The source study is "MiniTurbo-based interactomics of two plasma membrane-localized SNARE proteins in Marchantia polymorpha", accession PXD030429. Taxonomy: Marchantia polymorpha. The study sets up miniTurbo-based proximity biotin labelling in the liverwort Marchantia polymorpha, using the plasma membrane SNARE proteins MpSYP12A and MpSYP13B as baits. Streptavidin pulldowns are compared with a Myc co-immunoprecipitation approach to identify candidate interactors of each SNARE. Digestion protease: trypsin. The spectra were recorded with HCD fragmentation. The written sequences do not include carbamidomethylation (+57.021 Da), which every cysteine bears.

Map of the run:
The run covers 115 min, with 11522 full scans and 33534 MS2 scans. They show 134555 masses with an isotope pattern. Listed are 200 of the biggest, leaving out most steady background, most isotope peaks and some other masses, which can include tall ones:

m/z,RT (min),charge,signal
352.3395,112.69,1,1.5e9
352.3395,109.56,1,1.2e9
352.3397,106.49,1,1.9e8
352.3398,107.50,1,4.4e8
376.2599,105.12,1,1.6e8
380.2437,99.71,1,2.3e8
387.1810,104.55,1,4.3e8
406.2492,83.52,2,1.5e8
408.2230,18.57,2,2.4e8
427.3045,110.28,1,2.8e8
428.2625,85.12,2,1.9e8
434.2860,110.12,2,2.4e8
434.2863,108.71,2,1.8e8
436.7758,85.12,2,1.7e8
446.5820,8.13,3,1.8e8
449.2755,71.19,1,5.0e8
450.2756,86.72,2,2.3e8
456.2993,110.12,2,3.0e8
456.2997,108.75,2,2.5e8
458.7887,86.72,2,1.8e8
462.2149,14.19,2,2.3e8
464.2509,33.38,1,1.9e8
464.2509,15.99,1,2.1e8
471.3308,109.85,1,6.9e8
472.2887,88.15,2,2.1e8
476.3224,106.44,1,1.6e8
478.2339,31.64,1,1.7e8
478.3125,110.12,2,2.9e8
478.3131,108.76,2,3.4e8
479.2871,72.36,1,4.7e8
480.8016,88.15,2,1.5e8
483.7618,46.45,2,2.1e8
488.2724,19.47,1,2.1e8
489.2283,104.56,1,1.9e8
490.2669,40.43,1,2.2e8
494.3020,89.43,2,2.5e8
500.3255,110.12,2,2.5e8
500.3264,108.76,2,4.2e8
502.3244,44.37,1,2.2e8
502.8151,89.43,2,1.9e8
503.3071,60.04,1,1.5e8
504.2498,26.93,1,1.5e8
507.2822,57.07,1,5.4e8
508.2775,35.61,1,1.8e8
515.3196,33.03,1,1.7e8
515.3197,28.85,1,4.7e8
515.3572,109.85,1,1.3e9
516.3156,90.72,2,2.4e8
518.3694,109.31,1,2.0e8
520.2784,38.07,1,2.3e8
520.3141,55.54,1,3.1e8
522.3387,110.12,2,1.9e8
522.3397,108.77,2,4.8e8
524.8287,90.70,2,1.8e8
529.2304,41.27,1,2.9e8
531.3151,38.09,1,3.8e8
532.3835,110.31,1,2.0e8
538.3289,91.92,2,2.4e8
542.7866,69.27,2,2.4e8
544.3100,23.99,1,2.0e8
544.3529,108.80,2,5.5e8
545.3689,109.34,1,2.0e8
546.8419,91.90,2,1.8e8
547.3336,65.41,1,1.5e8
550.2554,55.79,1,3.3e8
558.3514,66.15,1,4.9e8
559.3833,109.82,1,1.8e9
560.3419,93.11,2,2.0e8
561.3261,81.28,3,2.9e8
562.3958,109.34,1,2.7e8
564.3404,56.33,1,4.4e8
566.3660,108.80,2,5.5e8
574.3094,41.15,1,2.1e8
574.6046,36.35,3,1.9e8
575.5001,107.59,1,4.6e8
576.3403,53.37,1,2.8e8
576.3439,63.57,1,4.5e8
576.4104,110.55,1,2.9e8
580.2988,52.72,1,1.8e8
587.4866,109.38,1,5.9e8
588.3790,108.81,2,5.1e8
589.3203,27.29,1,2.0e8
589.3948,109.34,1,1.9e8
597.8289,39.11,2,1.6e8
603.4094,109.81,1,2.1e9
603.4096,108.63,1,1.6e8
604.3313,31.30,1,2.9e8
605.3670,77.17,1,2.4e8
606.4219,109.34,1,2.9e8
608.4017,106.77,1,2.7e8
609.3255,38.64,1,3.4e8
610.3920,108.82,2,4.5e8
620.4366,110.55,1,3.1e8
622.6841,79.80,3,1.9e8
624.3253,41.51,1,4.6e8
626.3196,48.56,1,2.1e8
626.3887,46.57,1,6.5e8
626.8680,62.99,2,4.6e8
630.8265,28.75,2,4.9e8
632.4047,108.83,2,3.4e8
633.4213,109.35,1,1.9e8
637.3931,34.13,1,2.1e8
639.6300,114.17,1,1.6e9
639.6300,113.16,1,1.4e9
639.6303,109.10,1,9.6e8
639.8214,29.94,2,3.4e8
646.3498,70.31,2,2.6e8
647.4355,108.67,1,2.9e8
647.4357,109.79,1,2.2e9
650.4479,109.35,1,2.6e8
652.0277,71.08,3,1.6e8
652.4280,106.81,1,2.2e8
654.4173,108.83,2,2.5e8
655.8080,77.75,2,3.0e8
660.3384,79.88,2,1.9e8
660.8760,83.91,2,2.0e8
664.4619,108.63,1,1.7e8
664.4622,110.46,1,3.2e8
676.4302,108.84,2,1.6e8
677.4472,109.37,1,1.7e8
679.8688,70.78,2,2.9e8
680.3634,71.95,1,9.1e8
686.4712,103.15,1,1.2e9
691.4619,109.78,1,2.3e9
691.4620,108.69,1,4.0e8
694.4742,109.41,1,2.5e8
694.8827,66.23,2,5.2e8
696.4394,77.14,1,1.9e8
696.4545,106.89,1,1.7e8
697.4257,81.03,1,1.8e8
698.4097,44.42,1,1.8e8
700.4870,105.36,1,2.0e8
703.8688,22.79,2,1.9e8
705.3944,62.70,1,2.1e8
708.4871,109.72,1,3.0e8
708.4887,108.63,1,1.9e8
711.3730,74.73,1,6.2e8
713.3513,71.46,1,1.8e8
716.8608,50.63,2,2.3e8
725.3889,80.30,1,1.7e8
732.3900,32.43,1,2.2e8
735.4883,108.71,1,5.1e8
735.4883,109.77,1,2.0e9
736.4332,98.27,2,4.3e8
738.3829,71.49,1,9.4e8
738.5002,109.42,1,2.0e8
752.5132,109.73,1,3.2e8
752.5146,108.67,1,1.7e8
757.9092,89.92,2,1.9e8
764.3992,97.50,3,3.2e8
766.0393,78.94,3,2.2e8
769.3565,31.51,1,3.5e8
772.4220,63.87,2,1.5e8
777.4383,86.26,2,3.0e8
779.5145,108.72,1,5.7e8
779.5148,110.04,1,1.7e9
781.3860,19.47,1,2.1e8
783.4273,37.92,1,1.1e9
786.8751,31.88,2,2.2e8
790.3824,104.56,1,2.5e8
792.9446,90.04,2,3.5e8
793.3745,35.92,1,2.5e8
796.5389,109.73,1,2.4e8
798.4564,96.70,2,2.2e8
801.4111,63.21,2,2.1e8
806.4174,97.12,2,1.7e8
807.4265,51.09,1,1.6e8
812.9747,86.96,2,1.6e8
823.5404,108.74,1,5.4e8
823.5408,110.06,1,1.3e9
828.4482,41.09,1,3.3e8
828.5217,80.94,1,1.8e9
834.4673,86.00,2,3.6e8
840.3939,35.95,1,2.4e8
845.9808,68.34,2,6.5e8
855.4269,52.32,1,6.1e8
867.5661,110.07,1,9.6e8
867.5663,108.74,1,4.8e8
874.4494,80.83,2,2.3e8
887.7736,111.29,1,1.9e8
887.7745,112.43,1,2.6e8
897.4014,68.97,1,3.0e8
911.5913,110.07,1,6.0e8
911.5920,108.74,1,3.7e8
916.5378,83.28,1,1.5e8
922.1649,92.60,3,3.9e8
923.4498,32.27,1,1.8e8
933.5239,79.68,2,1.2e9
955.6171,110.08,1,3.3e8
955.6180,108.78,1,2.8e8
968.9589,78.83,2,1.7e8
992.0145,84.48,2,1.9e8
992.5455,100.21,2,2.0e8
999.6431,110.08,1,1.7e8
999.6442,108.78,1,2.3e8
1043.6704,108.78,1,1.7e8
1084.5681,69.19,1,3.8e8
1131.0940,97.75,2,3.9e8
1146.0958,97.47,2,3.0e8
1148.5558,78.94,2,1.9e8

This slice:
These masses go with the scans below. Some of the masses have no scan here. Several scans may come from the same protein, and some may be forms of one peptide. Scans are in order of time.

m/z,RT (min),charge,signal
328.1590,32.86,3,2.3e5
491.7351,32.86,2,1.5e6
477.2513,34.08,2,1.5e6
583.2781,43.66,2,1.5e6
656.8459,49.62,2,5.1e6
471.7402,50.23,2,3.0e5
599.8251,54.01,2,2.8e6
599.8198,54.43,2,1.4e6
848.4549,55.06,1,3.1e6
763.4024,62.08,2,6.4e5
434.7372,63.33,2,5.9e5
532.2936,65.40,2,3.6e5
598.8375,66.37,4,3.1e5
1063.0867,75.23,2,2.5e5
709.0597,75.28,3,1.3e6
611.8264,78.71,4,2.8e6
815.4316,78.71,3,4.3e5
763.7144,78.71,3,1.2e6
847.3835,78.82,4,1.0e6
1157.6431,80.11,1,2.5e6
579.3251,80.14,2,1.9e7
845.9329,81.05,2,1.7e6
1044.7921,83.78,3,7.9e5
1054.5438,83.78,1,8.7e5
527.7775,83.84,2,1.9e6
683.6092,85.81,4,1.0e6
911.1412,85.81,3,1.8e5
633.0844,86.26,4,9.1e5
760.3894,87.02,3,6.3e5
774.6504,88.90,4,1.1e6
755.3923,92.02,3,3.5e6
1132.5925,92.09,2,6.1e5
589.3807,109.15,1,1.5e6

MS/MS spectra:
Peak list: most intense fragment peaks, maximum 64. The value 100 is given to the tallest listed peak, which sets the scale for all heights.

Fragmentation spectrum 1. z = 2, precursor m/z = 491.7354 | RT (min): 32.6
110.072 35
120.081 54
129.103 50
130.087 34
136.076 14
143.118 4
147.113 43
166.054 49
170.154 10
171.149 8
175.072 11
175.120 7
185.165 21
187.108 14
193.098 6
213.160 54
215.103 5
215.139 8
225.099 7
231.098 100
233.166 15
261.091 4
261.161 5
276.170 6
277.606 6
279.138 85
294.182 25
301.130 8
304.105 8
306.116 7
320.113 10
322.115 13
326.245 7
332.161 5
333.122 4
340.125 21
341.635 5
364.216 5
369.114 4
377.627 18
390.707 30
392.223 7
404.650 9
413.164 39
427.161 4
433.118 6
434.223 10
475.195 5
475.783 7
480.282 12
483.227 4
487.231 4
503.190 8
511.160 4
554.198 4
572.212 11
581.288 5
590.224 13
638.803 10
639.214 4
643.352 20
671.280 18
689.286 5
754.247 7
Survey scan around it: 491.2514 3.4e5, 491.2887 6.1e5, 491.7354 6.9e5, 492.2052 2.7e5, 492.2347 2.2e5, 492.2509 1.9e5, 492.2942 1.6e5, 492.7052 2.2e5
Annotated peaks: 120.081 is immonium F | 129.103 is y1-18 | 147.113 is y1 | 110.072 is immonium H | 130.087 is y1-17 | 390.707 is y6(2+) | 294.182 is y2 | 340.125 is b3 | 643.352 is y5 | 671.280 is b6-18 | 136.076 is immonium Y | 322.115 is b3-18 | 590.224 is b5 | 480.282 is y4 | 175.072 is a2 | 572.212 is b5-18 | 434.223 is y7(2+) | 503.190 is b4 | 276.170 is y2-18 | 475.195 is a4 | 689.286 is b6 | 487.231 is HYSV internal | 483.227 is p-17(2+)
Possible identities:
  DSHYSVFK - 99%
From: Serine decarboxylase (AXG93_1420s1010, A0A176VWP5)

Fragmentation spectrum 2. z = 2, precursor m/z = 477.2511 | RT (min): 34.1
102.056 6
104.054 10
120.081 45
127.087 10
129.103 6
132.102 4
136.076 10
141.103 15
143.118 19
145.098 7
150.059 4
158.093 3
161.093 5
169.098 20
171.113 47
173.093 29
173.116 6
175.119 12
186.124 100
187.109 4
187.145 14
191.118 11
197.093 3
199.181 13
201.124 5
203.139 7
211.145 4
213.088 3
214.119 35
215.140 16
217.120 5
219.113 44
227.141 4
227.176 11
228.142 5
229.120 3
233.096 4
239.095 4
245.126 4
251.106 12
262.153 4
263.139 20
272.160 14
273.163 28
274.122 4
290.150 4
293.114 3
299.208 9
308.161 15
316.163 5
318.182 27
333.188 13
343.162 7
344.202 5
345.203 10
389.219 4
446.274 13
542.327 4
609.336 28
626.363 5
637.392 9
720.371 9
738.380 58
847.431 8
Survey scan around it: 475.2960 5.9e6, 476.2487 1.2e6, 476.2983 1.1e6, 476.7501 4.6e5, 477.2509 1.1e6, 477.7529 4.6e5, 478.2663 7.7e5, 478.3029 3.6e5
Annotated peaks: 186.124 is a2 | 738.380 is y6 | 214.119 is b2 | 609.336 is y5 | 272.160 is LAS internal | 446.274 is y4 | 333.188 is y3 | 175.119 is y1 | 136.076 is immonium Y | 720.371 is y6-18 | 343.162 is b3 | 102.056 is immonium E | 316.163 is y3-17 | 245.126 is y2-17 | 262.153 is y2 | 158.093 is y1-17 | 197.093 is b2-17
Possible identities:
  NVEYLASR with an M+2 precursor - 99%
From: Serine decarboxylase (AXG93_1420s1010, A0A176VWP5)

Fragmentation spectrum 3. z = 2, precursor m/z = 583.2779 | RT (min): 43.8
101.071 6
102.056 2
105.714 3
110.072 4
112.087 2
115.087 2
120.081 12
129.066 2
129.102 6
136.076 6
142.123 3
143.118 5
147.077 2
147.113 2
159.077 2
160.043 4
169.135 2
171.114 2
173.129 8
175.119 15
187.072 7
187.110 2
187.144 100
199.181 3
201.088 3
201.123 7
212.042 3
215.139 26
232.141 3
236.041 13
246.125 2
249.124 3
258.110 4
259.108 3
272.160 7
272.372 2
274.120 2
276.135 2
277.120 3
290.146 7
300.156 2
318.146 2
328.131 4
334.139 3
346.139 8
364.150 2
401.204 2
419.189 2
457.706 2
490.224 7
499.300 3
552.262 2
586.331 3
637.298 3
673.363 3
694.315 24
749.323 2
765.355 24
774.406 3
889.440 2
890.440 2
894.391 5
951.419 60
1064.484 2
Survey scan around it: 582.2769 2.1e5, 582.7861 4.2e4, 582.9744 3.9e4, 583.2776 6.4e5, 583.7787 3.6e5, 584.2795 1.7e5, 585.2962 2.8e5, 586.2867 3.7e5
Annotated peaks: 187.144 is a2 | 951.419 is y9 | 215.139 is b2 | 765.355 is y7 | 694.315 is y6 | 175.119 is y1 | 120.081 is immonium F | 290.146 is y2 | 187.072 is GE internal | 490.224 is y4 | 272.160 is b3 | 101.071 is AG-28 internal | 143.118 is LG-28 internal | 894.391 is y8 | 258.110 is GEA internal | 201.088 is EA internal | 637.298 is y5 | 102.056 is immonium E | 419.189 is y3 | 159.077 is GE-28 internal | 300.156 is LGE internal | 171.114 is LG internal | 112.087 is immonium R-17 | 401.204 is b4 | 276.135 is AGF internal | 129.066 is AG internal
Possible identities:
  TLGEAGFAEDR - 99%
From: Serine decarboxylase (AXG93_1420s1010, A0A176VWP5)

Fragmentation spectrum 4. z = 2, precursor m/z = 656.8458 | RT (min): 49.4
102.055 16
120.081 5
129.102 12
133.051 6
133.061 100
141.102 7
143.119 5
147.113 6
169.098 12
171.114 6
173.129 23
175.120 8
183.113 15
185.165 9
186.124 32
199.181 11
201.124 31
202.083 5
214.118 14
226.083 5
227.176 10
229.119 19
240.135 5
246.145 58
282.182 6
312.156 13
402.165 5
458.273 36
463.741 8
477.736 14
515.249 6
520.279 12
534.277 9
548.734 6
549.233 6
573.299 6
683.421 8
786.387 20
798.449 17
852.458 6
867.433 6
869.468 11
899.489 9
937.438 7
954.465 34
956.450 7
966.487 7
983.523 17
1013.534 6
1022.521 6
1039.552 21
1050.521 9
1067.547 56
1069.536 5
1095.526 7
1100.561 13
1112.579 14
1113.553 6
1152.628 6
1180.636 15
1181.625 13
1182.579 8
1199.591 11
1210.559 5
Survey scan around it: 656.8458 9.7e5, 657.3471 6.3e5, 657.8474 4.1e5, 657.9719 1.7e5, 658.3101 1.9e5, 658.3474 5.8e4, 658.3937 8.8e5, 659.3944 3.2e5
Annotated peaks: 133.061 is y1 | 246.145 is y2 | 1067.547 is b10 | 954.465 is b9 | 201.124 is b2 | 173.129 is a2 | 1039.552 is a10 | 229.119 is y2-17 | 798.449 is y7 | 983.523 is y9 | 102.055 is immonium E | 1180.636 is b11 | 183.113 is b2-18 | 477.736 is b9(2+) | 1112.579 is y10 | 312.156 is b3-18 | 169.098 is PA internal | 1199.591 is y11 | 199.181 is IL-28 internal | 227.176 is IL internal | 1050.521 is b10-17 | 534.277 is b10(2+) | 1182.579 is y11-17 | 683.421 is y6 | 937.438 is b9-17 | 141.102 is PA-28 internal | 852.458 is y8-17 | 282.182 is PAI internal | 515.249 is b5 | 402.165 is SENA internal
Possible identities:
  LSENADRPAILN - 99%
From: Serine decarboxylase (AXG93_1420s1010, A0A176VWP5)

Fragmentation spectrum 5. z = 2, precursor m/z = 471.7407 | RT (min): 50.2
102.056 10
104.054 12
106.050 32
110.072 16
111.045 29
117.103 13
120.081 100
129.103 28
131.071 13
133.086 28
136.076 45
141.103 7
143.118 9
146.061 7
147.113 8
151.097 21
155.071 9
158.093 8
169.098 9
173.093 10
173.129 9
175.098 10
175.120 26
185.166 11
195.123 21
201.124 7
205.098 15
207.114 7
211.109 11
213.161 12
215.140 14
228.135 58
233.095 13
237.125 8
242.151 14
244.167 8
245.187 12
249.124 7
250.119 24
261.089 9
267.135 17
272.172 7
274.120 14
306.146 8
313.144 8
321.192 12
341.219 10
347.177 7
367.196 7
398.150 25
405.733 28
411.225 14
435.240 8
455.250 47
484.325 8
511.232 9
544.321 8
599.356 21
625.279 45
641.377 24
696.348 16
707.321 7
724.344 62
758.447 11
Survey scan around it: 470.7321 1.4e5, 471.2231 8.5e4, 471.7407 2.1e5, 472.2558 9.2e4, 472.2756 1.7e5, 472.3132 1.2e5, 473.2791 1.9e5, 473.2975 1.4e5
Annotated peaks: 724.344 is b6 | 625.279 is b5 | 106.050 is y1 | 398.150 is b3 | 110.072 is immonium H | 696.348 is a6 | 233.095 is a2 | 104.054 is immonium M | 102.056 is immonium E | 511.232 is b4 | 261.089 is b2 | 313.144 is b5(2+) | 707.321 is b6-17 | 201.124 is y2-18
Possible identities:
  MEHINVLS - 99%
From: Serine decarboxylase (AXG93_1420s1010, A0A176VWP5)

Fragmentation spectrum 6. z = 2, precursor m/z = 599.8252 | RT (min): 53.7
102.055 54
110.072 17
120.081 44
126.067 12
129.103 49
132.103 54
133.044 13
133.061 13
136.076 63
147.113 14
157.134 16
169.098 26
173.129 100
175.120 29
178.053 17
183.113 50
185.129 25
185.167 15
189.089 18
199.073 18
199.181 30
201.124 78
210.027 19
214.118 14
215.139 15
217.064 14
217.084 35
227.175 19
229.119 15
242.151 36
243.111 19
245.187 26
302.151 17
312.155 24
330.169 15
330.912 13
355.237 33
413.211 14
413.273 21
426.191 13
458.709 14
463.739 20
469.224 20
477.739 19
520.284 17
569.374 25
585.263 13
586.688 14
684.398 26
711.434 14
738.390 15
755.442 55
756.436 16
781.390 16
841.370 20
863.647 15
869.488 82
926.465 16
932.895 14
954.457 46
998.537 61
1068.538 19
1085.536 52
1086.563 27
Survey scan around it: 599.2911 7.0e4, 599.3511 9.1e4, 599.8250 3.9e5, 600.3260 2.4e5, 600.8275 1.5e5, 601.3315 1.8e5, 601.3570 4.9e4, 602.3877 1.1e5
Compared with scan 4, the neutral mass is about 114.04 Da lighter. Recurring here: that scan's b2, b9 and b9(2+). Shifted by that mass: that scan's y2 to 132.103 (y1 here), y6 to 569.374 (y5 here), y7 to 684.398 (y6 here), y9 to 869.488 (y8 here), y10 to 998.537 (y9 here).
Annotated peaks: 173.129 is a2 | 869.488 is y8 | 201.124 is b2 | 998.537 is y9 | 755.442 is y7 | 132.103 is y1 | 102.055 is immonium E | 183.113 is b2-18 | 954.457 is b9 | 217.084 is SE internal | 245.187 is y2 | 684.398 is y6 | 169.098 is PA internal | 569.374 is y5 | 185.129 is AI internal | 312.155 is b3-18 | 413.273 is y4 | 469.224 is b9-17(2+) | 227.175 is y2-18 | 1068.538 is y10-17 | 477.739 is b9(2+) | 199.073 is SE-18 internal | 189.089 is SE-28 internal | 157.134 is AI-28 internal | 330.169 is b3 | 426.191 is b4-18
Possible identities:
  LSENADRPAIL - 99%
From: Serine decarboxylase (AXG93_1420s1010, A0A176VWP5)

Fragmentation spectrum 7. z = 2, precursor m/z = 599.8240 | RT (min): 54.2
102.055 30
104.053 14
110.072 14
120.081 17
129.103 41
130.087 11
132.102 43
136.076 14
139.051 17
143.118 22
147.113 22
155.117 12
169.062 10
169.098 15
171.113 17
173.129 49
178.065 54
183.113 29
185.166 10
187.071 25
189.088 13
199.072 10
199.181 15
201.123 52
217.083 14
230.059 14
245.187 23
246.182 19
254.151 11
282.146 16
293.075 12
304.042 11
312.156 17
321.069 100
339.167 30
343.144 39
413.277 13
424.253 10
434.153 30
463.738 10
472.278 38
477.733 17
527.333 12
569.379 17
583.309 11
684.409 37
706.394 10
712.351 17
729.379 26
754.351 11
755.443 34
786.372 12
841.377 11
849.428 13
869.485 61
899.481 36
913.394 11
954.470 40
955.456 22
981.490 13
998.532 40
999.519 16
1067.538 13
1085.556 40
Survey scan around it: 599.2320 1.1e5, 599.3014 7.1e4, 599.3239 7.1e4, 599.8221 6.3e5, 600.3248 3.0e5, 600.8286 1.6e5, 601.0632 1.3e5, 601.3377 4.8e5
Same precursor as scan 6. Recurring here: that scan's y1, y2, y4, y5, y6, y7, y8 and y9.
Annotated peaks: 869.485 is y8 | 201.123 is b2 | 173.129 is a2 | 132.102 is y1 | 1085.556 is y10 | 998.532 is y9 | 954.470 is b9 | 684.409 is y6 | 755.443 is y7 | 102.055 is immonium E | 183.113 is b2-18 | 245.187 is y2 | 312.156 is b3-18 | 477.733 is b9(2+) | 569.379 is y5 | 981.490 is y9-17 | 1067.538 is b10 | 413.277 is y4 | 786.372 is b7
Possible identities:
  LSENADRPAIL - 99%
From: Serine decarboxylase (AXG93_1420s1010, A0A176VWP5)

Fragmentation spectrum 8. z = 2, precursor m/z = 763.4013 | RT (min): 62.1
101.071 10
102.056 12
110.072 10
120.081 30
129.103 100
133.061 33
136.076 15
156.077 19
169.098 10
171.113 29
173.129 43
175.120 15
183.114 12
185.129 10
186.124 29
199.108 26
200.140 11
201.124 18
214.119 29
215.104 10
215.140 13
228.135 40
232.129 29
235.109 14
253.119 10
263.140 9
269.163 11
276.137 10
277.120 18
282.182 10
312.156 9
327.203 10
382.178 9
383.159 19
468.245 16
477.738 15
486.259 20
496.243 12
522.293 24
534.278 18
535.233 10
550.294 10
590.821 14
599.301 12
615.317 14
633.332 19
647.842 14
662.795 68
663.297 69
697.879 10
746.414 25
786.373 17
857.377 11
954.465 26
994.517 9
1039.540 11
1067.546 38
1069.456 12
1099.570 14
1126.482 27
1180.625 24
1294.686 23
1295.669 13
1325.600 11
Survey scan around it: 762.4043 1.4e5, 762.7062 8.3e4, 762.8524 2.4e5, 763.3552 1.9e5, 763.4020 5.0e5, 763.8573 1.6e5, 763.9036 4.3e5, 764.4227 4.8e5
Against scan 4, the neutral mass is about 213.11 Da heavier. Shared peaks include that scan's b2, b9, b9(2+), b10, b10(2+), b11 and y1.
Annotated peaks: 173.129 is a2 | 1067.546 is b10 | 133.061 is y1 | 232.129 is y2 | 214.119 is y2-18 | 954.465 is b9 | 1180.625 is b11 | 1294.686 is b12 | 201.124 is b2 | 534.278 is b10(2+) | 786.373 is b7 | 477.738 is b9(2+) | 590.821 is b11(2+) | 647.842 is b12(2+) | 183.114 is b2-18 | 102.056 is immonium E | 282.182 is PAI internal | 327.203 is LNV internal | 215.104 is y2-17 | 312.156 is b3-18
Possible identities:
  LSENADRPAILNVN - 99%
From: Serine decarboxylase (AXG93_1420s1010, A0A176VWP5)

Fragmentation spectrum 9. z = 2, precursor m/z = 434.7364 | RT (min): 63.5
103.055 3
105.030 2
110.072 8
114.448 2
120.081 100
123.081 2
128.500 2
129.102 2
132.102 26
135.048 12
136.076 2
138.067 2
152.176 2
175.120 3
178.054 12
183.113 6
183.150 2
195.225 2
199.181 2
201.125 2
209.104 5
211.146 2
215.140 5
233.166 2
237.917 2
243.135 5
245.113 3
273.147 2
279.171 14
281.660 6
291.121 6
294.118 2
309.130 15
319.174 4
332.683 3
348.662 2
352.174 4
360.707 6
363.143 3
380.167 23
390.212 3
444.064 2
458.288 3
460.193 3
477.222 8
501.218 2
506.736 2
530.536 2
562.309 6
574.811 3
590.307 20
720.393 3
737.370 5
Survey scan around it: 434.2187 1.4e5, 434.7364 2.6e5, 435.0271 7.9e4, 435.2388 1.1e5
Annotated peaks: 120.081 is immonium F | 132.102 is y1 | 380.167 is b4 | 590.307 is b6 | 309.130 is b3 | 279.171 is y2 | 110.072 is immonium H | 477.222 is b5 | 291.121 is b3-18 | 562.309 is a6 | 209.104 is HA internal | 737.370 is b7 | 352.174 is a4 | 460.193 is b5-17 | 363.143 is b4-17 | 183.150 is PI-28 internal | 211.146 is PI internal
Possible identities:
  NGHAPIFL - 98%
From: Serine decarboxylase (AXG93_1420s1010, A0A176VWP5)

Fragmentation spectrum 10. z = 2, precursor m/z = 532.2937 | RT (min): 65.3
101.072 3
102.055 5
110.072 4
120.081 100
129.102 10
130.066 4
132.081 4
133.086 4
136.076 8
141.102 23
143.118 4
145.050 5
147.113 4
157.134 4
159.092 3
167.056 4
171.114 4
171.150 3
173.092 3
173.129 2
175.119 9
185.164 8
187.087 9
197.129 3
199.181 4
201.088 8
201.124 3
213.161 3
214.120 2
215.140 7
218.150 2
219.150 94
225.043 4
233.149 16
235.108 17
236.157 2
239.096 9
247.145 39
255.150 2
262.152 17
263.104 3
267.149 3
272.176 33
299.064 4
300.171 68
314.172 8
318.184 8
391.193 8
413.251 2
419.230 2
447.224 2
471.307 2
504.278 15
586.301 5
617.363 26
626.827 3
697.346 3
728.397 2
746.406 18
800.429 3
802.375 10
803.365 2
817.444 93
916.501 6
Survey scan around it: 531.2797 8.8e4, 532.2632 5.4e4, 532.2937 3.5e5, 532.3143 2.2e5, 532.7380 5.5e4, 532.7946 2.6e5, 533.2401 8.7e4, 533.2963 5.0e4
Annotated peaks: 120.081 is immonium F | 219.150 is a2 | 817.444 is y7 | 300.171 is b3-18 | 247.145 is b2 | 617.363 is y5 | 746.406 is y6 | 262.152 is y2 | 504.278 is y4 | 175.119 is y1 | 201.088 is AE internal | 318.184 is b3 | 391.193 is y3 | 314.172 is AEL internal | 102.055 is immonium E | 171.114 is VA internal | 143.118 is VA-28 internal | 173.092 is AE-28 internal | 419.230 is a4 | 447.224 is b4 | 728.397 is y6-18
Possible identities:
  FVAELIESR - 99%
From: Serine decarboxylase (AXG93_1420s1010, A0A176VWP5)

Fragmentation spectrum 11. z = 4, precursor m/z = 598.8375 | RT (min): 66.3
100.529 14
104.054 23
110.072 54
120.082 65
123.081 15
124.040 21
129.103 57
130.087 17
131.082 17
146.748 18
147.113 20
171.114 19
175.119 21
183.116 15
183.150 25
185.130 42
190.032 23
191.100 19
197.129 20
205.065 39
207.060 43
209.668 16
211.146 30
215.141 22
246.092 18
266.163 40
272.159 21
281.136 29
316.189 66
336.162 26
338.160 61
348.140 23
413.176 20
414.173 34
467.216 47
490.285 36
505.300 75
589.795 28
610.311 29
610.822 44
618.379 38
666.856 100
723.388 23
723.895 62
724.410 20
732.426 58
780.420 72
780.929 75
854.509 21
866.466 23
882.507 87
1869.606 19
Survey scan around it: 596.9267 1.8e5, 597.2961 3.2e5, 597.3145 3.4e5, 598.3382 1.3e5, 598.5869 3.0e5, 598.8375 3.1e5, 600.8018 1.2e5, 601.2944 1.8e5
Annotated peaks: 666.856 is b12(2+) | 505.300 is y5 | 780.929 is b14(2+) isotope | 780.420 is b14(2+) | 723.895 is b13(2+) isotope | 732.426 is y7 | 129.103 is y1-18 | 110.072 is immonium H | 266.163 is b2 | 618.379 is y6 | 610.311 is b11(2+) | 723.388 is b13(2+) | 272.159 is IGT internal | 147.113 is y1 | 130.087 is y1-17
Possible identities:
  HKLSENADRPAILNVNIGTTVK with an M+2 precursor - 90%
From: Serine decarboxylase (AXG93_1420s1010, A0A176VWP5)

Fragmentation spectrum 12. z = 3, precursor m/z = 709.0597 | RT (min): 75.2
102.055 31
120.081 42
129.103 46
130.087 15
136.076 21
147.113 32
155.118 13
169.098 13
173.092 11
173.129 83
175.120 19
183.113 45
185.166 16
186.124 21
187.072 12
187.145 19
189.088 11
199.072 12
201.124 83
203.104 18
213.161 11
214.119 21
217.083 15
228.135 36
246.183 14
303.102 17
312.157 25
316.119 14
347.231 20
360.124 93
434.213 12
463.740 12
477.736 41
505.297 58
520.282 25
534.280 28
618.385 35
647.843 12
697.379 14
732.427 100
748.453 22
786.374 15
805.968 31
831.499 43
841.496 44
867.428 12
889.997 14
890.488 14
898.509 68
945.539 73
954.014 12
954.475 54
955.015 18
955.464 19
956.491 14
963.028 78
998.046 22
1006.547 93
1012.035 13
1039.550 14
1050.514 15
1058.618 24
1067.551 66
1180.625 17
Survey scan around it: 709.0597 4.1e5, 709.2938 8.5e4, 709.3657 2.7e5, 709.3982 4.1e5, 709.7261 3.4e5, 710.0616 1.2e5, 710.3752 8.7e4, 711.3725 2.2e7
Relative to scan 8, the neutral mass is about 599.37 Da heavier. Shared peaks include that scan's b2, b7, b9, b9(2+), b10, b10(2+), b11 and b12(2+). Shifted by that mass: scan 8's y1 to 732.427 (y7 here), y2 to 831.499 (y8 here).
Annotated peaks: 732.427 is y7 | 1006.547 is y19(2+) | 173.129 is a2 | 201.124 is b2 | 963.028 is y18(2+) | 945.539 is y9 | 898.509 is y17(2+) | 1067.551 is b10 | 505.297 is y5 | 954.475 is b9 | 129.103 is y1-18 | 183.113 is b2-18 | 831.499 is y8 | 477.736 is b9(2+) | 228.135 is LN internal | 618.385 is y6 | 147.113 is y1 | 805.968 is y15(2+) | 102.055 is immonium E | 534.280 is b10(2+) | 312.157 is b3-18 | 1058.618 is y10 | 748.453 is y14(2+) | 186.124 is NV-28 internal | 214.119 is NV internal | 347.231 is y3 | 203.104 is TT internal | 1180.625 is b11 | 217.083 is SE internal | 786.374 is b7 | 130.087 is y1-17 | 1050.514 is b10-17 | 889.997 is y17-17(2+) | 246.183 is y2 | 697.379 is b13(2+) | 1039.550 is a10 | 169.098 is PA internal | 647.843 is b12(2+) | 199.072 is SE-18 internal | 187.072 is AD internal | 189.088 is SE-28 internal
Possible identities:
  LSENADRPAILNVNIGTTVK - 99%
From: Serine decarboxylase (AXG93_1420s1010, A0A176VWP5)

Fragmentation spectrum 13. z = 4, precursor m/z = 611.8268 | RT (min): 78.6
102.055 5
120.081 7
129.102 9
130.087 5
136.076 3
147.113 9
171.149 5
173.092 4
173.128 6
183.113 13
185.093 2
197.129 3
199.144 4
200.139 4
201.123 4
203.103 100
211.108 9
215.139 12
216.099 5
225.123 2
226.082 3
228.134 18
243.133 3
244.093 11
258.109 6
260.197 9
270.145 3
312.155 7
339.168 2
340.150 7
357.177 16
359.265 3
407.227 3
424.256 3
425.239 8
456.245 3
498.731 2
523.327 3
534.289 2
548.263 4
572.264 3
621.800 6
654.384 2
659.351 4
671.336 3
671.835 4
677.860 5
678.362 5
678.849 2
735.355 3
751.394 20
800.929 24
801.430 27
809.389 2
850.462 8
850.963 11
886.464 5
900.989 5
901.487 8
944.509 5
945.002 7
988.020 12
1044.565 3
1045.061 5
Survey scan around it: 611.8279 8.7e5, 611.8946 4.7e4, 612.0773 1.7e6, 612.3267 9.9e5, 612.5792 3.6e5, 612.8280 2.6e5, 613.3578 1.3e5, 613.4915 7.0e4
Annotated peaks: 801.430 is y13(2+) isotope | 800.929 is y13(2+) | 751.394 is y12(2+) | 228.134 is b2 | 357.177 is b3 | 988.020 is y17(2+) | 850.963 is y14(2+) isotope | 211.108 is b2-17 | 129.102 is y1-18 | 260.197 is y2 | 147.113 is y1 | 850.462 is y14(2+) | 901.487 is y15(2+) isotope | 340.150 is b3-17 | 120.081 is immonium F | 945.002 is y16(2+) isotope | 130.087 is y1-17 | 900.989 is y15(2+) | 944.509 is y16(2+) | 678.362 is y11(2+) isotope | 677.860 is y11(2+) | 102.055 is immonium E | 1045.061 is y18(2+) isotope | 200.139 is a2 | 1044.565 is y18(2+) | 359.265 is y3 | 534.289 is y13(3+) | 339.168 is b3-18
Possible identities:
  LNELSSTVVFERPHEEAFVLK - 99%
From: Serine decarboxylase (AXG93_1420s1010, A0A176VWP5)

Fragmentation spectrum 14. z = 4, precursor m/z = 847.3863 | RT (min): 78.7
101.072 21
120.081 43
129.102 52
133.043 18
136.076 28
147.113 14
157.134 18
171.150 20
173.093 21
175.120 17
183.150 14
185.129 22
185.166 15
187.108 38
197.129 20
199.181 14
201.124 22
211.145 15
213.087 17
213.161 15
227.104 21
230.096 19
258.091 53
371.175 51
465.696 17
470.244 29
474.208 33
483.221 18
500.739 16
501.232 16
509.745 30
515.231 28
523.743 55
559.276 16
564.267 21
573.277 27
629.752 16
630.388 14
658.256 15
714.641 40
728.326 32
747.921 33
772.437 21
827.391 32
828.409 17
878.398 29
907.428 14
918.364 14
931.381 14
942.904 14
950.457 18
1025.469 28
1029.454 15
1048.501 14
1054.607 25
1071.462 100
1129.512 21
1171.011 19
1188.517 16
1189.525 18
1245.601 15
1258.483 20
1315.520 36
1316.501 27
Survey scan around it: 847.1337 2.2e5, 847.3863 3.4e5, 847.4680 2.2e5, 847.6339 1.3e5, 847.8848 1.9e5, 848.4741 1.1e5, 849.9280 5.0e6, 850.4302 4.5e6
Annotated peaks: 1071.462 is y18(2+) | 523.743 is b9(2+) | 129.102 is y1-18 | 371.175 is PCI internal | 120.081 is immonium F | 714.641 is y18(3+) | 1315.520 is y11 | 474.208 is b8(2+) | 728.326 is PCIVEE internal | 470.244 is VPCI internal | 515.231 is b9-17(2+) | 573.277 is b10(2+) | 101.072 is a1 | 564.267 is b4 | 1258.483 is y10 | 133.043 is immonium C(cam) | 483.221 is PDGNV internal | 465.696 is b8-17(2+) | 629.752 is y10(2+) | 1029.454 is b9-17 | 658.256 is y11(2+) | 942.904 is y16(2+) | 918.364 is y7 | 147.113 is y1
Possible identities:
  QKCFPDGNVVVPCIVEEVGPENCACNEHK with an M+1 precursor - 90%
From: Serine decarboxylase (AXG93_1420s1010, A0A176VWP5)

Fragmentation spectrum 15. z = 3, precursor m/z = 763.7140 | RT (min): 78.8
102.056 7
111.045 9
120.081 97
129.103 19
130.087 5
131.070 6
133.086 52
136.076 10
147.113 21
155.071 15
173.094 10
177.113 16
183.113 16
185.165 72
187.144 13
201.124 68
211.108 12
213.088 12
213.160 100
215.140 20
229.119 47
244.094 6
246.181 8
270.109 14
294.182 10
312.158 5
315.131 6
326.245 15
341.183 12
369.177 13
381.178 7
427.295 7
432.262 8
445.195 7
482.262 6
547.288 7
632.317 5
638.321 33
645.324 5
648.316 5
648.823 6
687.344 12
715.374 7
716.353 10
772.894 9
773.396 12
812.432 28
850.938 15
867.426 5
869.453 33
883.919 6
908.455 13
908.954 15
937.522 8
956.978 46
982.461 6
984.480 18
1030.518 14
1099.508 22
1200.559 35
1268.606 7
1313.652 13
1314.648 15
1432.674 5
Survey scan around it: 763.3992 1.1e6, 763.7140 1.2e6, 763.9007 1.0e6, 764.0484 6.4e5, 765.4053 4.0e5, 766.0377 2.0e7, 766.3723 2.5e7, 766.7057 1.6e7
Annotated peaks: 120.081 is immonium F | 201.124 is a2 | 229.119 is b2 | 956.978 is y17(2+) | 638.321 is y17(3+) | 147.113 is y1 | 129.103 is y1-18 | 908.954 is y16(2+) isotope | 850.938 is y15(2+) | 1030.518 is y18(2+) | 270.109 is PDG internal | 369.177 is PDGV internal | 908.455 is y16(2+) | 211.108 is b2-18 | 687.344 is y18(3+) | 773.396 is y13(2+) isotope | 716.353 is y12(2+) | 136.076 is immonium Y | 294.182 is y2 | 772.894 is y13(2+) | 102.056 is a1 | 482.262 is PDGVL internal | 982.461 is y8 | 130.087 is y1-17 | 867.426 is y7 | 645.324 is b12-17(2+)
Possible identities:
  EVFPDGVLYASKDSHYSVFK with an M+1 precursor - 99%
From: Serine decarboxylase (AXG93_1420s1010, A0A176VWP5)

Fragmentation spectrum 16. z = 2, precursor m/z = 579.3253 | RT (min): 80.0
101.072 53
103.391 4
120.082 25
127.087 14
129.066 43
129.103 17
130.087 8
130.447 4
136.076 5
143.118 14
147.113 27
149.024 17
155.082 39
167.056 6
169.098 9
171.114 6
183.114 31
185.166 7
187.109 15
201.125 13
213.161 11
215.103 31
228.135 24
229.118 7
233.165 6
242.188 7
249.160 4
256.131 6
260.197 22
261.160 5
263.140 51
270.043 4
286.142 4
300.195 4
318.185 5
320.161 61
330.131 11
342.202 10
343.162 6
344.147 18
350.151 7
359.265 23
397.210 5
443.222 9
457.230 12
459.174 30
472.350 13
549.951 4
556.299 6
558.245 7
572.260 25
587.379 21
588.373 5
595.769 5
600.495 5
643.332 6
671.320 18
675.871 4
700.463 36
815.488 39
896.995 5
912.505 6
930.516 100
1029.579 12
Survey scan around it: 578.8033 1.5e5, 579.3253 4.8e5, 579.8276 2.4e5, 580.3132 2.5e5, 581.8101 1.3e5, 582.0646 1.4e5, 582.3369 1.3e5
Annotated peaks: 930.516 is y8 | 101.072 is a2 | 129.066 is b2 | 815.488 is y7 | 700.463 is y6 | 215.103 is VD internal | 459.174 is DDLD internal | 147.113 is y1 | 228.135 is b3 | 359.265 is y3 | 260.197 is y2 | 587.379 is y5 | 344.147 is DDL internal | 129.103 is y1-18 | 187.109 is VD-28 internal | 143.118 is AV-28 internal | 472.350 is y4 | 201.125 is DL-28 internal | 457.230 is DLDL internal | 1029.579 is y9 | 213.161 is LV internal | 330.131 is VDD internal | 342.202 is LDL internal | 130.087 is y1-17 | 229.118 is DL internal | 185.166 is LV-28 internal | 242.188 is y2-18 | 171.114 is AV internal | 912.505 is y8-18 | 343.162 is b4 | 286.142 is AVD internal
Possible identities:
  GAVDDLDLVLK - 99%
From: Serine decarboxylase (AXG93_1420s1010, A0A176VWP5)

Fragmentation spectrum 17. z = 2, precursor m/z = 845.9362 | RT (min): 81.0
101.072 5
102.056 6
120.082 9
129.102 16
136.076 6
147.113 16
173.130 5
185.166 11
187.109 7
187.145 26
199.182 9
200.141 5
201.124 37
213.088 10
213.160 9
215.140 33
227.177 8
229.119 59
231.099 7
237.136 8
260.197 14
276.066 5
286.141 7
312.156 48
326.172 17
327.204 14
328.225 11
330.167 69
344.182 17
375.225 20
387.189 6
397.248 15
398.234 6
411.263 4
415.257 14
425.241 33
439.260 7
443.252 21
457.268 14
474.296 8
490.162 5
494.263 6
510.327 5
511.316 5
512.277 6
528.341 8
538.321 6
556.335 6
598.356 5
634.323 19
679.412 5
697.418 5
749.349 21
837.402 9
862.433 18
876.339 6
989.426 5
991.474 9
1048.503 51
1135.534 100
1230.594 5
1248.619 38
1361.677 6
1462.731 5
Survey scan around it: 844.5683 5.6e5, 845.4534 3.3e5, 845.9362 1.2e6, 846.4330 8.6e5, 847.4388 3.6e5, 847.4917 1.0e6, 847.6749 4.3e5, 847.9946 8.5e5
Annotated peaks: 1135.534 is y10 | 330.167 is b3 | 229.119 is b2 | 1048.503 is y9 | 312.156 is b3-18 | 1248.619 is y11 | 201.124 is a2 | 215.140 is TL internal | 425.241 is b4-18 | 187.145 is TL-28 internal | 749.349 is y6 | 443.252 is b4 | 375.225 is y3 | 634.323 is y5 | 862.433 is y7 | 344.182 is ETL internal | 326.172 is ETL-18 internal | 147.113 is y1 | 129.102 is y1-18 | 260.197 is y2 | 457.268 is y4-17 | 415.257 is a4 | 328.225 is TLL internal | 213.088 is ET-18 internal | 199.182 is LL-28 internal | 991.474 is y8 | 227.177 is LL internal | 528.341 is a5 | 474.296 is y4 | 231.099 is ET internal | 556.335 is b5 | 387.189 is LSGE internal | 102.056 is immonium E | 538.321 is b5-18 | 490.162 is DCVD internal | 1230.594 is y11-18 | 1462.731 is y13 | 276.066 is DC internal
Possible identities:
  VETLLSGEIDCVDLK - 99%
From: Serine decarboxylase (AXG93_1420s1010, A0A176VWP5)

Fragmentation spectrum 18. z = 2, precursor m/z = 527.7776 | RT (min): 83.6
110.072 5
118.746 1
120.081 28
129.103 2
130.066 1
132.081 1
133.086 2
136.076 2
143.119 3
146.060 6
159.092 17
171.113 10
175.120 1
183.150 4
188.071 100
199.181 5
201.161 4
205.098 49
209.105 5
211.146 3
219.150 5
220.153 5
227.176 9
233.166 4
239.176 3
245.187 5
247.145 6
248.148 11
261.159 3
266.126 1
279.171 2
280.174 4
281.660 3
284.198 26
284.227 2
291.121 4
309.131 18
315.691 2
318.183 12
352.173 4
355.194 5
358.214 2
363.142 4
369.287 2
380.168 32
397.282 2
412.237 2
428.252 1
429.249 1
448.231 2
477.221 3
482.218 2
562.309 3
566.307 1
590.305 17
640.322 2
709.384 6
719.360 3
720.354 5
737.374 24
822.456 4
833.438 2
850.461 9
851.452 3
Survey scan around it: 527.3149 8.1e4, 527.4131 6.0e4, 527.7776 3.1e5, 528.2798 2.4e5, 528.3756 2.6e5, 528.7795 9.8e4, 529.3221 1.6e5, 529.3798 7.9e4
Relative to scan 9, this peptide measures about 186.08 Da heavier. The peaks in common include that scan's b3, b4, b5, b6 and b7. Shifted by that mass: that scan's y1 to 318.183 (y2 here).
Annotated peaks: 205.098 is y1 | 380.168 is b4 | 120.081 is immonium F | 737.374 is b7 | 309.131 is b3 | 159.092 is immonium W | 590.305 is b6 | 318.183 is y2 | 850.461 is b8 | 709.384 is a7 | 110.072 is immonium H | 720.354 is b7-17 | 209.105 is HA internal | 233.166 is IF-28 internal | 291.121 is b3-18 | 352.173 is a4 | 363.142 is b4-17 | 183.150 is PI-28 internal | 477.221 is b5 | 562.309 is a6 | 211.146 is PI internal | 261.159 is IF internal | 719.360 is b7-18 | 358.214 is PIF internal | 833.438 is b8-17 | 429.249 is APIF internal | 266.126 is GHA internal
Possible identities:
  NGHAPIFLW - 99%
From: Serine decarboxylase (AXG93_1420s1010, A0A176VWP5)

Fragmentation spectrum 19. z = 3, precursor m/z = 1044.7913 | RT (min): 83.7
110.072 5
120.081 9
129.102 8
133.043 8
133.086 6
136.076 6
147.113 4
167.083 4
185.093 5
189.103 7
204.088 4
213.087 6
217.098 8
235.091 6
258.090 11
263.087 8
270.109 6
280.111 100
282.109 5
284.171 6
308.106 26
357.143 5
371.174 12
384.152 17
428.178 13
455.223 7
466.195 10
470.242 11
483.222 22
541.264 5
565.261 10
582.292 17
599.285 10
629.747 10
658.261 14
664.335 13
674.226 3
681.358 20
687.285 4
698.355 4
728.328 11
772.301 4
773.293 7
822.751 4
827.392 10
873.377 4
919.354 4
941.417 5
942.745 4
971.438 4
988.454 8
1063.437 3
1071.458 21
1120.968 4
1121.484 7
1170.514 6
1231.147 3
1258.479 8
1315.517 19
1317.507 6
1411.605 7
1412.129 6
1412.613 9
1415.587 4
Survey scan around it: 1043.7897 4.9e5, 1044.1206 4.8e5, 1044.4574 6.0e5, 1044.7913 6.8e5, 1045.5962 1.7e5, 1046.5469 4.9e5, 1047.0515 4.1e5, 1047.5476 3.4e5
Annotated peaks: 280.111 is a2 | 308.106 is b2 | 483.222 is PDGNV internal | 1071.458 is y18(2+) | 1315.517 is y11 | 384.152 is PDGN internal | 658.261 is y11(2+) | 371.174 is PCI internal | 258.090 is PC internal | 728.328 is PCIVEE internal | 470.242 is VPCI internal | 629.747 is y10(2+) | 599.285 is PCIVE internal | 120.081 is immonium F | 1258.479 is y10 | 129.102 is y1-18 | 133.043 is a1 | 988.454 is b9 | 773.293 is b7-17 | 1411.605 is y25(2+) | 284.171 is y2 | 1170.514 is y20(2+) | 213.087 is PD internal | 270.109 is PDG internal | 941.417 is y25(3+) | 110.072 is immonium H | 185.093 is PD-28 internal | 772.301 is y13(2+) | 147.113 is y1 | 687.285 is y5 | 971.438 is b9-17 | 674.226 is b6-17
Possible identities:
  CFPDGNVVVPCIVEEVGPENCACNEHK with an M+3 precursor - 90%
From: Serine decarboxylase (AXG93_1420s1010, A0A176VWP5)

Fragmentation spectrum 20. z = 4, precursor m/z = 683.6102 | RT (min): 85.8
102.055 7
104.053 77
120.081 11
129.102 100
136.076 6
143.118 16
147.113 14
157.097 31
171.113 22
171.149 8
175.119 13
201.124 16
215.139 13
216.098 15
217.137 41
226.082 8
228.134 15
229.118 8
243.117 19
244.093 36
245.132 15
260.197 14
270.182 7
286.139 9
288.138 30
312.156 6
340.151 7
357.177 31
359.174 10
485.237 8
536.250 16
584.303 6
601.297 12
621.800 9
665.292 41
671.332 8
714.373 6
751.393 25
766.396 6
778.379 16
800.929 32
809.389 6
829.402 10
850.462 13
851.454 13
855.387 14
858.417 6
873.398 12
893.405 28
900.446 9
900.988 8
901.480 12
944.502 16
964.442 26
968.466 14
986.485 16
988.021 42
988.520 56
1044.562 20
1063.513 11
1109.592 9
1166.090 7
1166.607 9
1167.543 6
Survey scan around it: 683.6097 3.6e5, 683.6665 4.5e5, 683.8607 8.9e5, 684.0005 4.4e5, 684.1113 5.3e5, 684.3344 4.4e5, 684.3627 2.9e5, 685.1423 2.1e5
Relative to scan 13, the neutral mass is about 287.13 Da heavier. The peaks in common include that scan's y2, y12(2+), y13(2+), y14(2+), y15(2+), y16(2+), y17(2+) and y18(2+).
Annotated peaks: 129.102 is a2 | 104.053 is immonium M | 988.520 is y17(2+) isotope | 988.021 is y17(2+) | 800.929 is y13(2+) | 157.097 is b2 | 357.177 is LNE internal | 288.138 is b3 | 751.393 is y12(2+) | 1044.562 is y18(2+) | 944.502 is y16(2+) | 147.113 is y1 | 260.197 is y2 | 850.462 is y14(2+) | 120.081 is immonium F | 359.174 is MLN internal | 900.988 is y15(2+) | 102.055 is immonium E
Possible identities:
  GVMLNELSSTVVFERPHEEAFVLK - 99%
From: Serine decarboxylase (AXG93_1420s1010, A0A176VWP5)

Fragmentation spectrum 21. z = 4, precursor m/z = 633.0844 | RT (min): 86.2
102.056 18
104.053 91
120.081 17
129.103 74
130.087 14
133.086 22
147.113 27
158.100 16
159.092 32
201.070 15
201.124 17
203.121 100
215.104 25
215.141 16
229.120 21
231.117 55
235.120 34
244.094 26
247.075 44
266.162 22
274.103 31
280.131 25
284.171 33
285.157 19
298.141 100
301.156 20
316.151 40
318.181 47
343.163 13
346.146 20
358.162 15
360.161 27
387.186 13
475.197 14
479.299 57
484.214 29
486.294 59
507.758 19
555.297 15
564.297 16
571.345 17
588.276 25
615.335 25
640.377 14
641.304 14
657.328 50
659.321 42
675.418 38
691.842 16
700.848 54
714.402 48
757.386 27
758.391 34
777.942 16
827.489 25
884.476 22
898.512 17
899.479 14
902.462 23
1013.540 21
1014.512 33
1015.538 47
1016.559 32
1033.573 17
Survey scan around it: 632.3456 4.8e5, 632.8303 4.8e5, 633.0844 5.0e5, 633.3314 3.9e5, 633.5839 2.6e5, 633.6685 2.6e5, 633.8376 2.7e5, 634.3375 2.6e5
Annotated peaks: 104.053 is immonium M | 129.103 is y1-18 | 700.848 is y12(2+) | 657.328 is y11(2+) | 1015.538 is b9 | 247.075 is b2 | 284.171 is y2 | 1014.512 is y8 | 274.103 is SGE internal | 757.386 is y13(2+) | 147.113 is y1 | 902.462 is b8 | 266.162 is y2-18 | 346.146 is b3 | 507.758 is y8(2+) | 102.056 is immonium E | 691.842 is y12-18(2+) | 564.297 is y9(2+) | 555.297 is b5-18 | 358.162 is EID internal | 130.087 is y1-17 | 640.377 is y5 | 899.479 is y7 | 387.186 is LSGE internal
Possible identities:
  MDVVKVETLLSGEIDCVDLKHK with an M+1 precursor - 99%
From: Serine decarboxylase (AXG93_1420s1010, A0A176VWP5)

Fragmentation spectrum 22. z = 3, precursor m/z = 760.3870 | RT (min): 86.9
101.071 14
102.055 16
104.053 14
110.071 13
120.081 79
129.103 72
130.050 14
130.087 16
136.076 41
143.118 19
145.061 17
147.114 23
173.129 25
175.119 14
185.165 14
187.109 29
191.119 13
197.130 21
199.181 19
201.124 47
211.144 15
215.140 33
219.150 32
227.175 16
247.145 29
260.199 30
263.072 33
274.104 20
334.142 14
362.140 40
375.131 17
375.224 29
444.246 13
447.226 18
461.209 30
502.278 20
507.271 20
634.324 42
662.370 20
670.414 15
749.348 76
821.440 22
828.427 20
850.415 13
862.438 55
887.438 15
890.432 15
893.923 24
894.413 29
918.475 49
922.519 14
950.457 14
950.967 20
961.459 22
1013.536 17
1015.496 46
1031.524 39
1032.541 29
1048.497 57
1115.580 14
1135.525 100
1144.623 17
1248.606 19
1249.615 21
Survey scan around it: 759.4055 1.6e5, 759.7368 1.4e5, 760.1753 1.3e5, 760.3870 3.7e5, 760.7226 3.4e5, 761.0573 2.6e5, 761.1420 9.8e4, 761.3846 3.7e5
Against scan 17, this peptide measures about 588.28 Da heavier. The peaks in common include scan 17's y2, y3, y5, y6, y7, y9, y10 and y11. Moved by the same mass: scan 17's b4 to 1031.524 (b9 here), b5 to 1144.623 (b10 here).
Annotated peaks: 1135.525 is y10 | 749.348 is y6 | 129.103 is y1-18 | 1048.497 is y9 | 862.438 is y7 | 918.475 is b8 | 201.124 is LS internal | 634.324 is y5 | 362.140 is b3 | 1031.524 is b9 | 263.072 is b2 | 215.140 is TL internal | 260.199 is y2 | 461.209 is b4 | 375.224 is y3 | 173.129 is LS-28 internal | 147.114 is y1 | 197.130 is TL-18 internal | 1249.615 is y11 isotope | 274.104 is SGE internal | 507.271 is b9-18(2+) | 199.181 is LL-28 internal | 1248.606 is y11 | 1013.536 is b9-18 | 375.131 is DCV internal | 145.061 is SG internal | 1144.623 is b10 | 130.087 is y1-17 | 102.055 is immonium E | 227.175 is LL internal | 104.053 is immonium M | 334.142 is a3
Possible identities:
  M[+15.9949]DVVKVETLLSGEIDCVDLK - 99%
From: Serine decarboxylase (AXG93_1420s1010, A0A176VWP5)

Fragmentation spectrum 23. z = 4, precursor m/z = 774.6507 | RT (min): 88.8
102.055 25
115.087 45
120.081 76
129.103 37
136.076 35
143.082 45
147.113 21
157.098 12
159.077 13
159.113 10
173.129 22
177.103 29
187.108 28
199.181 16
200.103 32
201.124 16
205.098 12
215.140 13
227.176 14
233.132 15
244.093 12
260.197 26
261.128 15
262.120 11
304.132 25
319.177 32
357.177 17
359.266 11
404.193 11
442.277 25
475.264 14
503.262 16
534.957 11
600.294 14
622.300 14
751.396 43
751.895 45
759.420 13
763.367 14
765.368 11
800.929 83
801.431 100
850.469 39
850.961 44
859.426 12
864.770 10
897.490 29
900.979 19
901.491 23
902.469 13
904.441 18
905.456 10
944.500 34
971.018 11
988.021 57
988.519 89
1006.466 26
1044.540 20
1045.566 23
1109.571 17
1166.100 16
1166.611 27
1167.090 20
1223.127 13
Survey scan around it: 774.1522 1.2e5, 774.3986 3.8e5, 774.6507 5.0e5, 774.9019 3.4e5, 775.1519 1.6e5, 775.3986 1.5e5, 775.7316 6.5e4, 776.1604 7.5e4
Annotated peaks: 801.431 is y13(2+) isotope | 988.519 is y17(2+) isotope | 800.929 is y13(2+) | 120.081 is immonium F | 988.021 is y17(2+) | 751.895 is y12(2+) isotope | 115.087 is a2 | 143.082 is b2 | 751.396 is y12(2+) | 850.469 is y14(2+) | 129.103 is y1-18 | 944.500 is y16(2+) | 200.103 is b3 | 1166.611 is y20(2+) isotope | 1006.466 is b10 | 260.197 is y2 | 304.132 is GVM[+15.9949] internal | 102.055 is immonium E | 147.113 is y1 | 900.979 is y15(2+) | 357.177 is LNE internal | 1166.100 is y20(2+) | 503.262 is b6 | 475.264 is a6 | 859.426 is b9-18 | 404.193 is b5 | 262.120 is GFG internal | 359.266 is y3
Possible identities:
  AAGFGVM[+15.9949]LNELSSTVVFERPHEEAFVLK with an M+2 precursor - 99%
From: Serine decarboxylase (AXG93_1420s1010, A0A176VWP5)

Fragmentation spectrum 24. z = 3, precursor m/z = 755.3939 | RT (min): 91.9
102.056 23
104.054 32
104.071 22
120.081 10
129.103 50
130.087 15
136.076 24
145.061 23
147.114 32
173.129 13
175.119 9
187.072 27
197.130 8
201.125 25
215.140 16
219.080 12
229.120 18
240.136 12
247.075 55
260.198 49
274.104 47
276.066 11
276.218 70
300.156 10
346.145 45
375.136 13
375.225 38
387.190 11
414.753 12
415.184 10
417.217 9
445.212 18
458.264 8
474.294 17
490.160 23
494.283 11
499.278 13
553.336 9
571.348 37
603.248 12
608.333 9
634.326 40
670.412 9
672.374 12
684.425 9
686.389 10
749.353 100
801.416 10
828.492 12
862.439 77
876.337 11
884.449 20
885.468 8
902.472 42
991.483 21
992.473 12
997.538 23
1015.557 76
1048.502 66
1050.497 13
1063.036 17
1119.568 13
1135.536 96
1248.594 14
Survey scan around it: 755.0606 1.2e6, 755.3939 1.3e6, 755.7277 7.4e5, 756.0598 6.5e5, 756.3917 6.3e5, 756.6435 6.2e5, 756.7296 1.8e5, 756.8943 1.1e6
Annotated peaks: 749.353 is y6 | 1135.536 is y10 | 862.439 is y7 | 1015.557 is b9 | 1048.502 is y9 | 247.075 is b2 | 129.103 is y1-18 | 260.198 is y2 | 274.104 is SGE internal | 346.145 is b3 | 902.472 is b8 | 634.326 is y5 | 375.225 is y3 | 104.054 is immonium M | 147.114 is y1 | 187.072 is GE internal | 201.125 is LS internal | 102.056 is immonium E | 997.538 is b9-18 | 490.160 is DCVD internal | 145.061 is SG internal | 991.483 is y8 | 884.449 is b8-18 | 445.212 is b4 | 229.120 is VE internal | 474.294 is y4 | 215.140 is TL internal | 130.087 is y1-17 | 375.136 is DCV internal | 499.278 is b9-18(2+) | 173.129 is LS-28 internal | 672.374 is b6 | 219.080 is a2 | 387.190 is LSGE internal | 276.066 is DC internal | 801.416 is b7 | 300.156 is GEI internal | 415.184 is GEID internal | 417.217 is a4 | 608.333 is b11(2+) | 197.130 is TL-18 internal | 458.264 is KVET internal
Possible identities:
  MDVVKVETLLSGEIDCVDLK with an M+1 precursor - 99%
From: Serine decarboxylase (AXG93_1420s1010, A0A176VWP5)

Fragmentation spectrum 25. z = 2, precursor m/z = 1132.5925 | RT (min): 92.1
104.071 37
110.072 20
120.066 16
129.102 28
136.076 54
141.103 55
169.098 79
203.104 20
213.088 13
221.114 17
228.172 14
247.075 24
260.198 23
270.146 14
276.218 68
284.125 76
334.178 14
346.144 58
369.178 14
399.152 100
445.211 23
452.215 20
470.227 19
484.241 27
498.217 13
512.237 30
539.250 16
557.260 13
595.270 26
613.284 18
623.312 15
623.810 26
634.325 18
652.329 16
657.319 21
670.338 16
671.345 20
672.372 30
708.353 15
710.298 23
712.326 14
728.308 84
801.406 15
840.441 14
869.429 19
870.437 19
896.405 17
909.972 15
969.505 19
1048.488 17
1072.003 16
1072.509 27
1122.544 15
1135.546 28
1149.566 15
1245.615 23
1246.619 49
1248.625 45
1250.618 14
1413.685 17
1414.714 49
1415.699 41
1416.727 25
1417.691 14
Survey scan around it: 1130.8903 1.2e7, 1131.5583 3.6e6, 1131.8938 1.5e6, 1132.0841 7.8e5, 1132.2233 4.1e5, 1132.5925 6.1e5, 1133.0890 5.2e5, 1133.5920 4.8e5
Annotated peaks: 346.144 is b3 | 1248.625 is y11 | 672.372 is b6 | 1135.546 is y10 | 129.102 is y1-18 | 247.075 is b2 | 260.198 is y2 | 445.211 is b4 | 634.325 is y5 | 1048.488 is y9 | 801.406 is b7 | 909.972 is y16(2+)
Possible identities:
  MDVVKVETLLSGEIDCVDLK with an M+1 precursor - 90%
From: Serine decarboxylase (AXG93_1420s1010, A0A176VWP5)

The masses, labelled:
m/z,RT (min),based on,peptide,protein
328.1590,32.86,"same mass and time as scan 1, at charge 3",DSHYSVFK,Serine decarboxylase (A0A176VWP5)
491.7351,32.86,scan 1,DSHYSVFK,Serine decarboxylase (A0A176VWP5)
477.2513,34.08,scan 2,NVEYLASR with an M+2 precursor,Serine decarboxylase (A0A176VWP5)
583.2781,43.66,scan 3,TLGEAGFAEDR,Serine decarboxylase (A0A176VWP5)
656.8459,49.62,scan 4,LSENADRPAILN,Serine decarboxylase (A0A176VWP5)
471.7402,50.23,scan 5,MEHINVLS,Serine decarboxylase (A0A176VWP5)
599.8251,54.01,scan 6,LSENADRPAIL,Serine decarboxylase (A0A176VWP5)
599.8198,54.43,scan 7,LSENADRPAIL,Serine decarboxylase (A0A176VWP5)
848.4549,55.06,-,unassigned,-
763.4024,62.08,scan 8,LSENADRPAILNVN,Serine decarboxylase (A0A176VWP5)
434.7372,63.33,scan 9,NGHAPIFL,Serine decarboxylase (A0A176VWP5)
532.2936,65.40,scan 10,FVAELIESR,Serine decarboxylase (A0A176VWP5)
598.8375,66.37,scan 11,HKLSENADRPAILNVNIGTTVK with an M+2 precursor,Serine decarboxylase (A0A176VWP5)
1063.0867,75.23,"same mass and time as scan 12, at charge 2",LSENADRPAILNVNIGTTVK,Serine decarboxylase (A0A176VWP5)
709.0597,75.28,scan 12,LSENADRPAILNVNIGTTVK,Serine decarboxylase (A0A176VWP5)
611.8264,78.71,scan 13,LNELSSTVVFERPHEEAFVLK,Serine decarboxylase (A0A176VWP5)
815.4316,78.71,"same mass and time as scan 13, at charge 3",LNELSSTVVFERPHEEAFVLK,Serine decarboxylase (A0A176VWP5)
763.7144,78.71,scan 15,EVFPDGVLYASKDSHYSVFK with an M+1 precursor,Serine decarboxylase (A0A176VWP5)
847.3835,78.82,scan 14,QKCFPDGNVVVPCIVEEVGPENCACNEHK with an M+1 precursor,Serine decarboxylase (A0A176VWP5)
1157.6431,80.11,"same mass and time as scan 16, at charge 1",GAVDDLDLVLK,Serine decarboxylase (A0A176VWP5)
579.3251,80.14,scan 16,GAVDDLDLVLK,Serine decarboxylase (A0A176VWP5)
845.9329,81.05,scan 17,VETLLSGEIDCVDLK,Serine decarboxylase (A0A176VWP5)
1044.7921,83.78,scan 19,CFPDGNVVVPCIVEEVGPENCACNEHK with an M+3 precursor,Serine decarboxylase (A0A176VWP5)
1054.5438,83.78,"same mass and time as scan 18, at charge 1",NGHAPIFLW,Serine decarboxylase (A0A176VWP5)
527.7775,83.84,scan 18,NGHAPIFLW,Serine decarboxylase (A0A176VWP5)
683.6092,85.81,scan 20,GVMLNELSSTVVFERPHEEAFVLK,Serine decarboxylase (A0A176VWP5)
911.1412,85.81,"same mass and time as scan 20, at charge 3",GVMLNELSSTVVFERPHEEAFVLK,Serine decarboxylase (A0A176VWP5)
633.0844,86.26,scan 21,MDVVKVETLLSGEIDCVDLKHK with an M+1 precursor,Serine decarboxylase (A0A176VWP5)
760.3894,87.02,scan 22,M[+15.9949]DVVKVETLLSGEIDCVDLK,Serine decarboxylase (A0A176VWP5)
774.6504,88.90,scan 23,AAGFGVM[+15.9949]LNELSSTVVFERPHEEAFVLK with an M+2 precursor,Serine decarboxylase (A0A176VWP5)
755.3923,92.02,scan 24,MDVVKVETLLSGEIDCVDLK with an M+1 precursor,Serine decarboxylase (A0A176VWP5)
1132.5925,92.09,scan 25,MDVVKVETLLSGEIDCVDLK with an M+1 precursor,Serine decarboxylase (A0A176VWP5)
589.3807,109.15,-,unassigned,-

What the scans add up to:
- Scans 1, 2, 3, 4, 5, 6, 7, 8, 9, 10, 11, 12, 13, 14, 15, 16, 17, 18, 19, 20, 21, 22, 23, 24 and 25: 22 peptides of Serine decarboxylase (AXG93_1420s1010, A0A176VWP5). These scans cover residues 214-233, 240-303, 356-363, 365-372, 381-389, 420-447 and 473-510 of its 523 residues.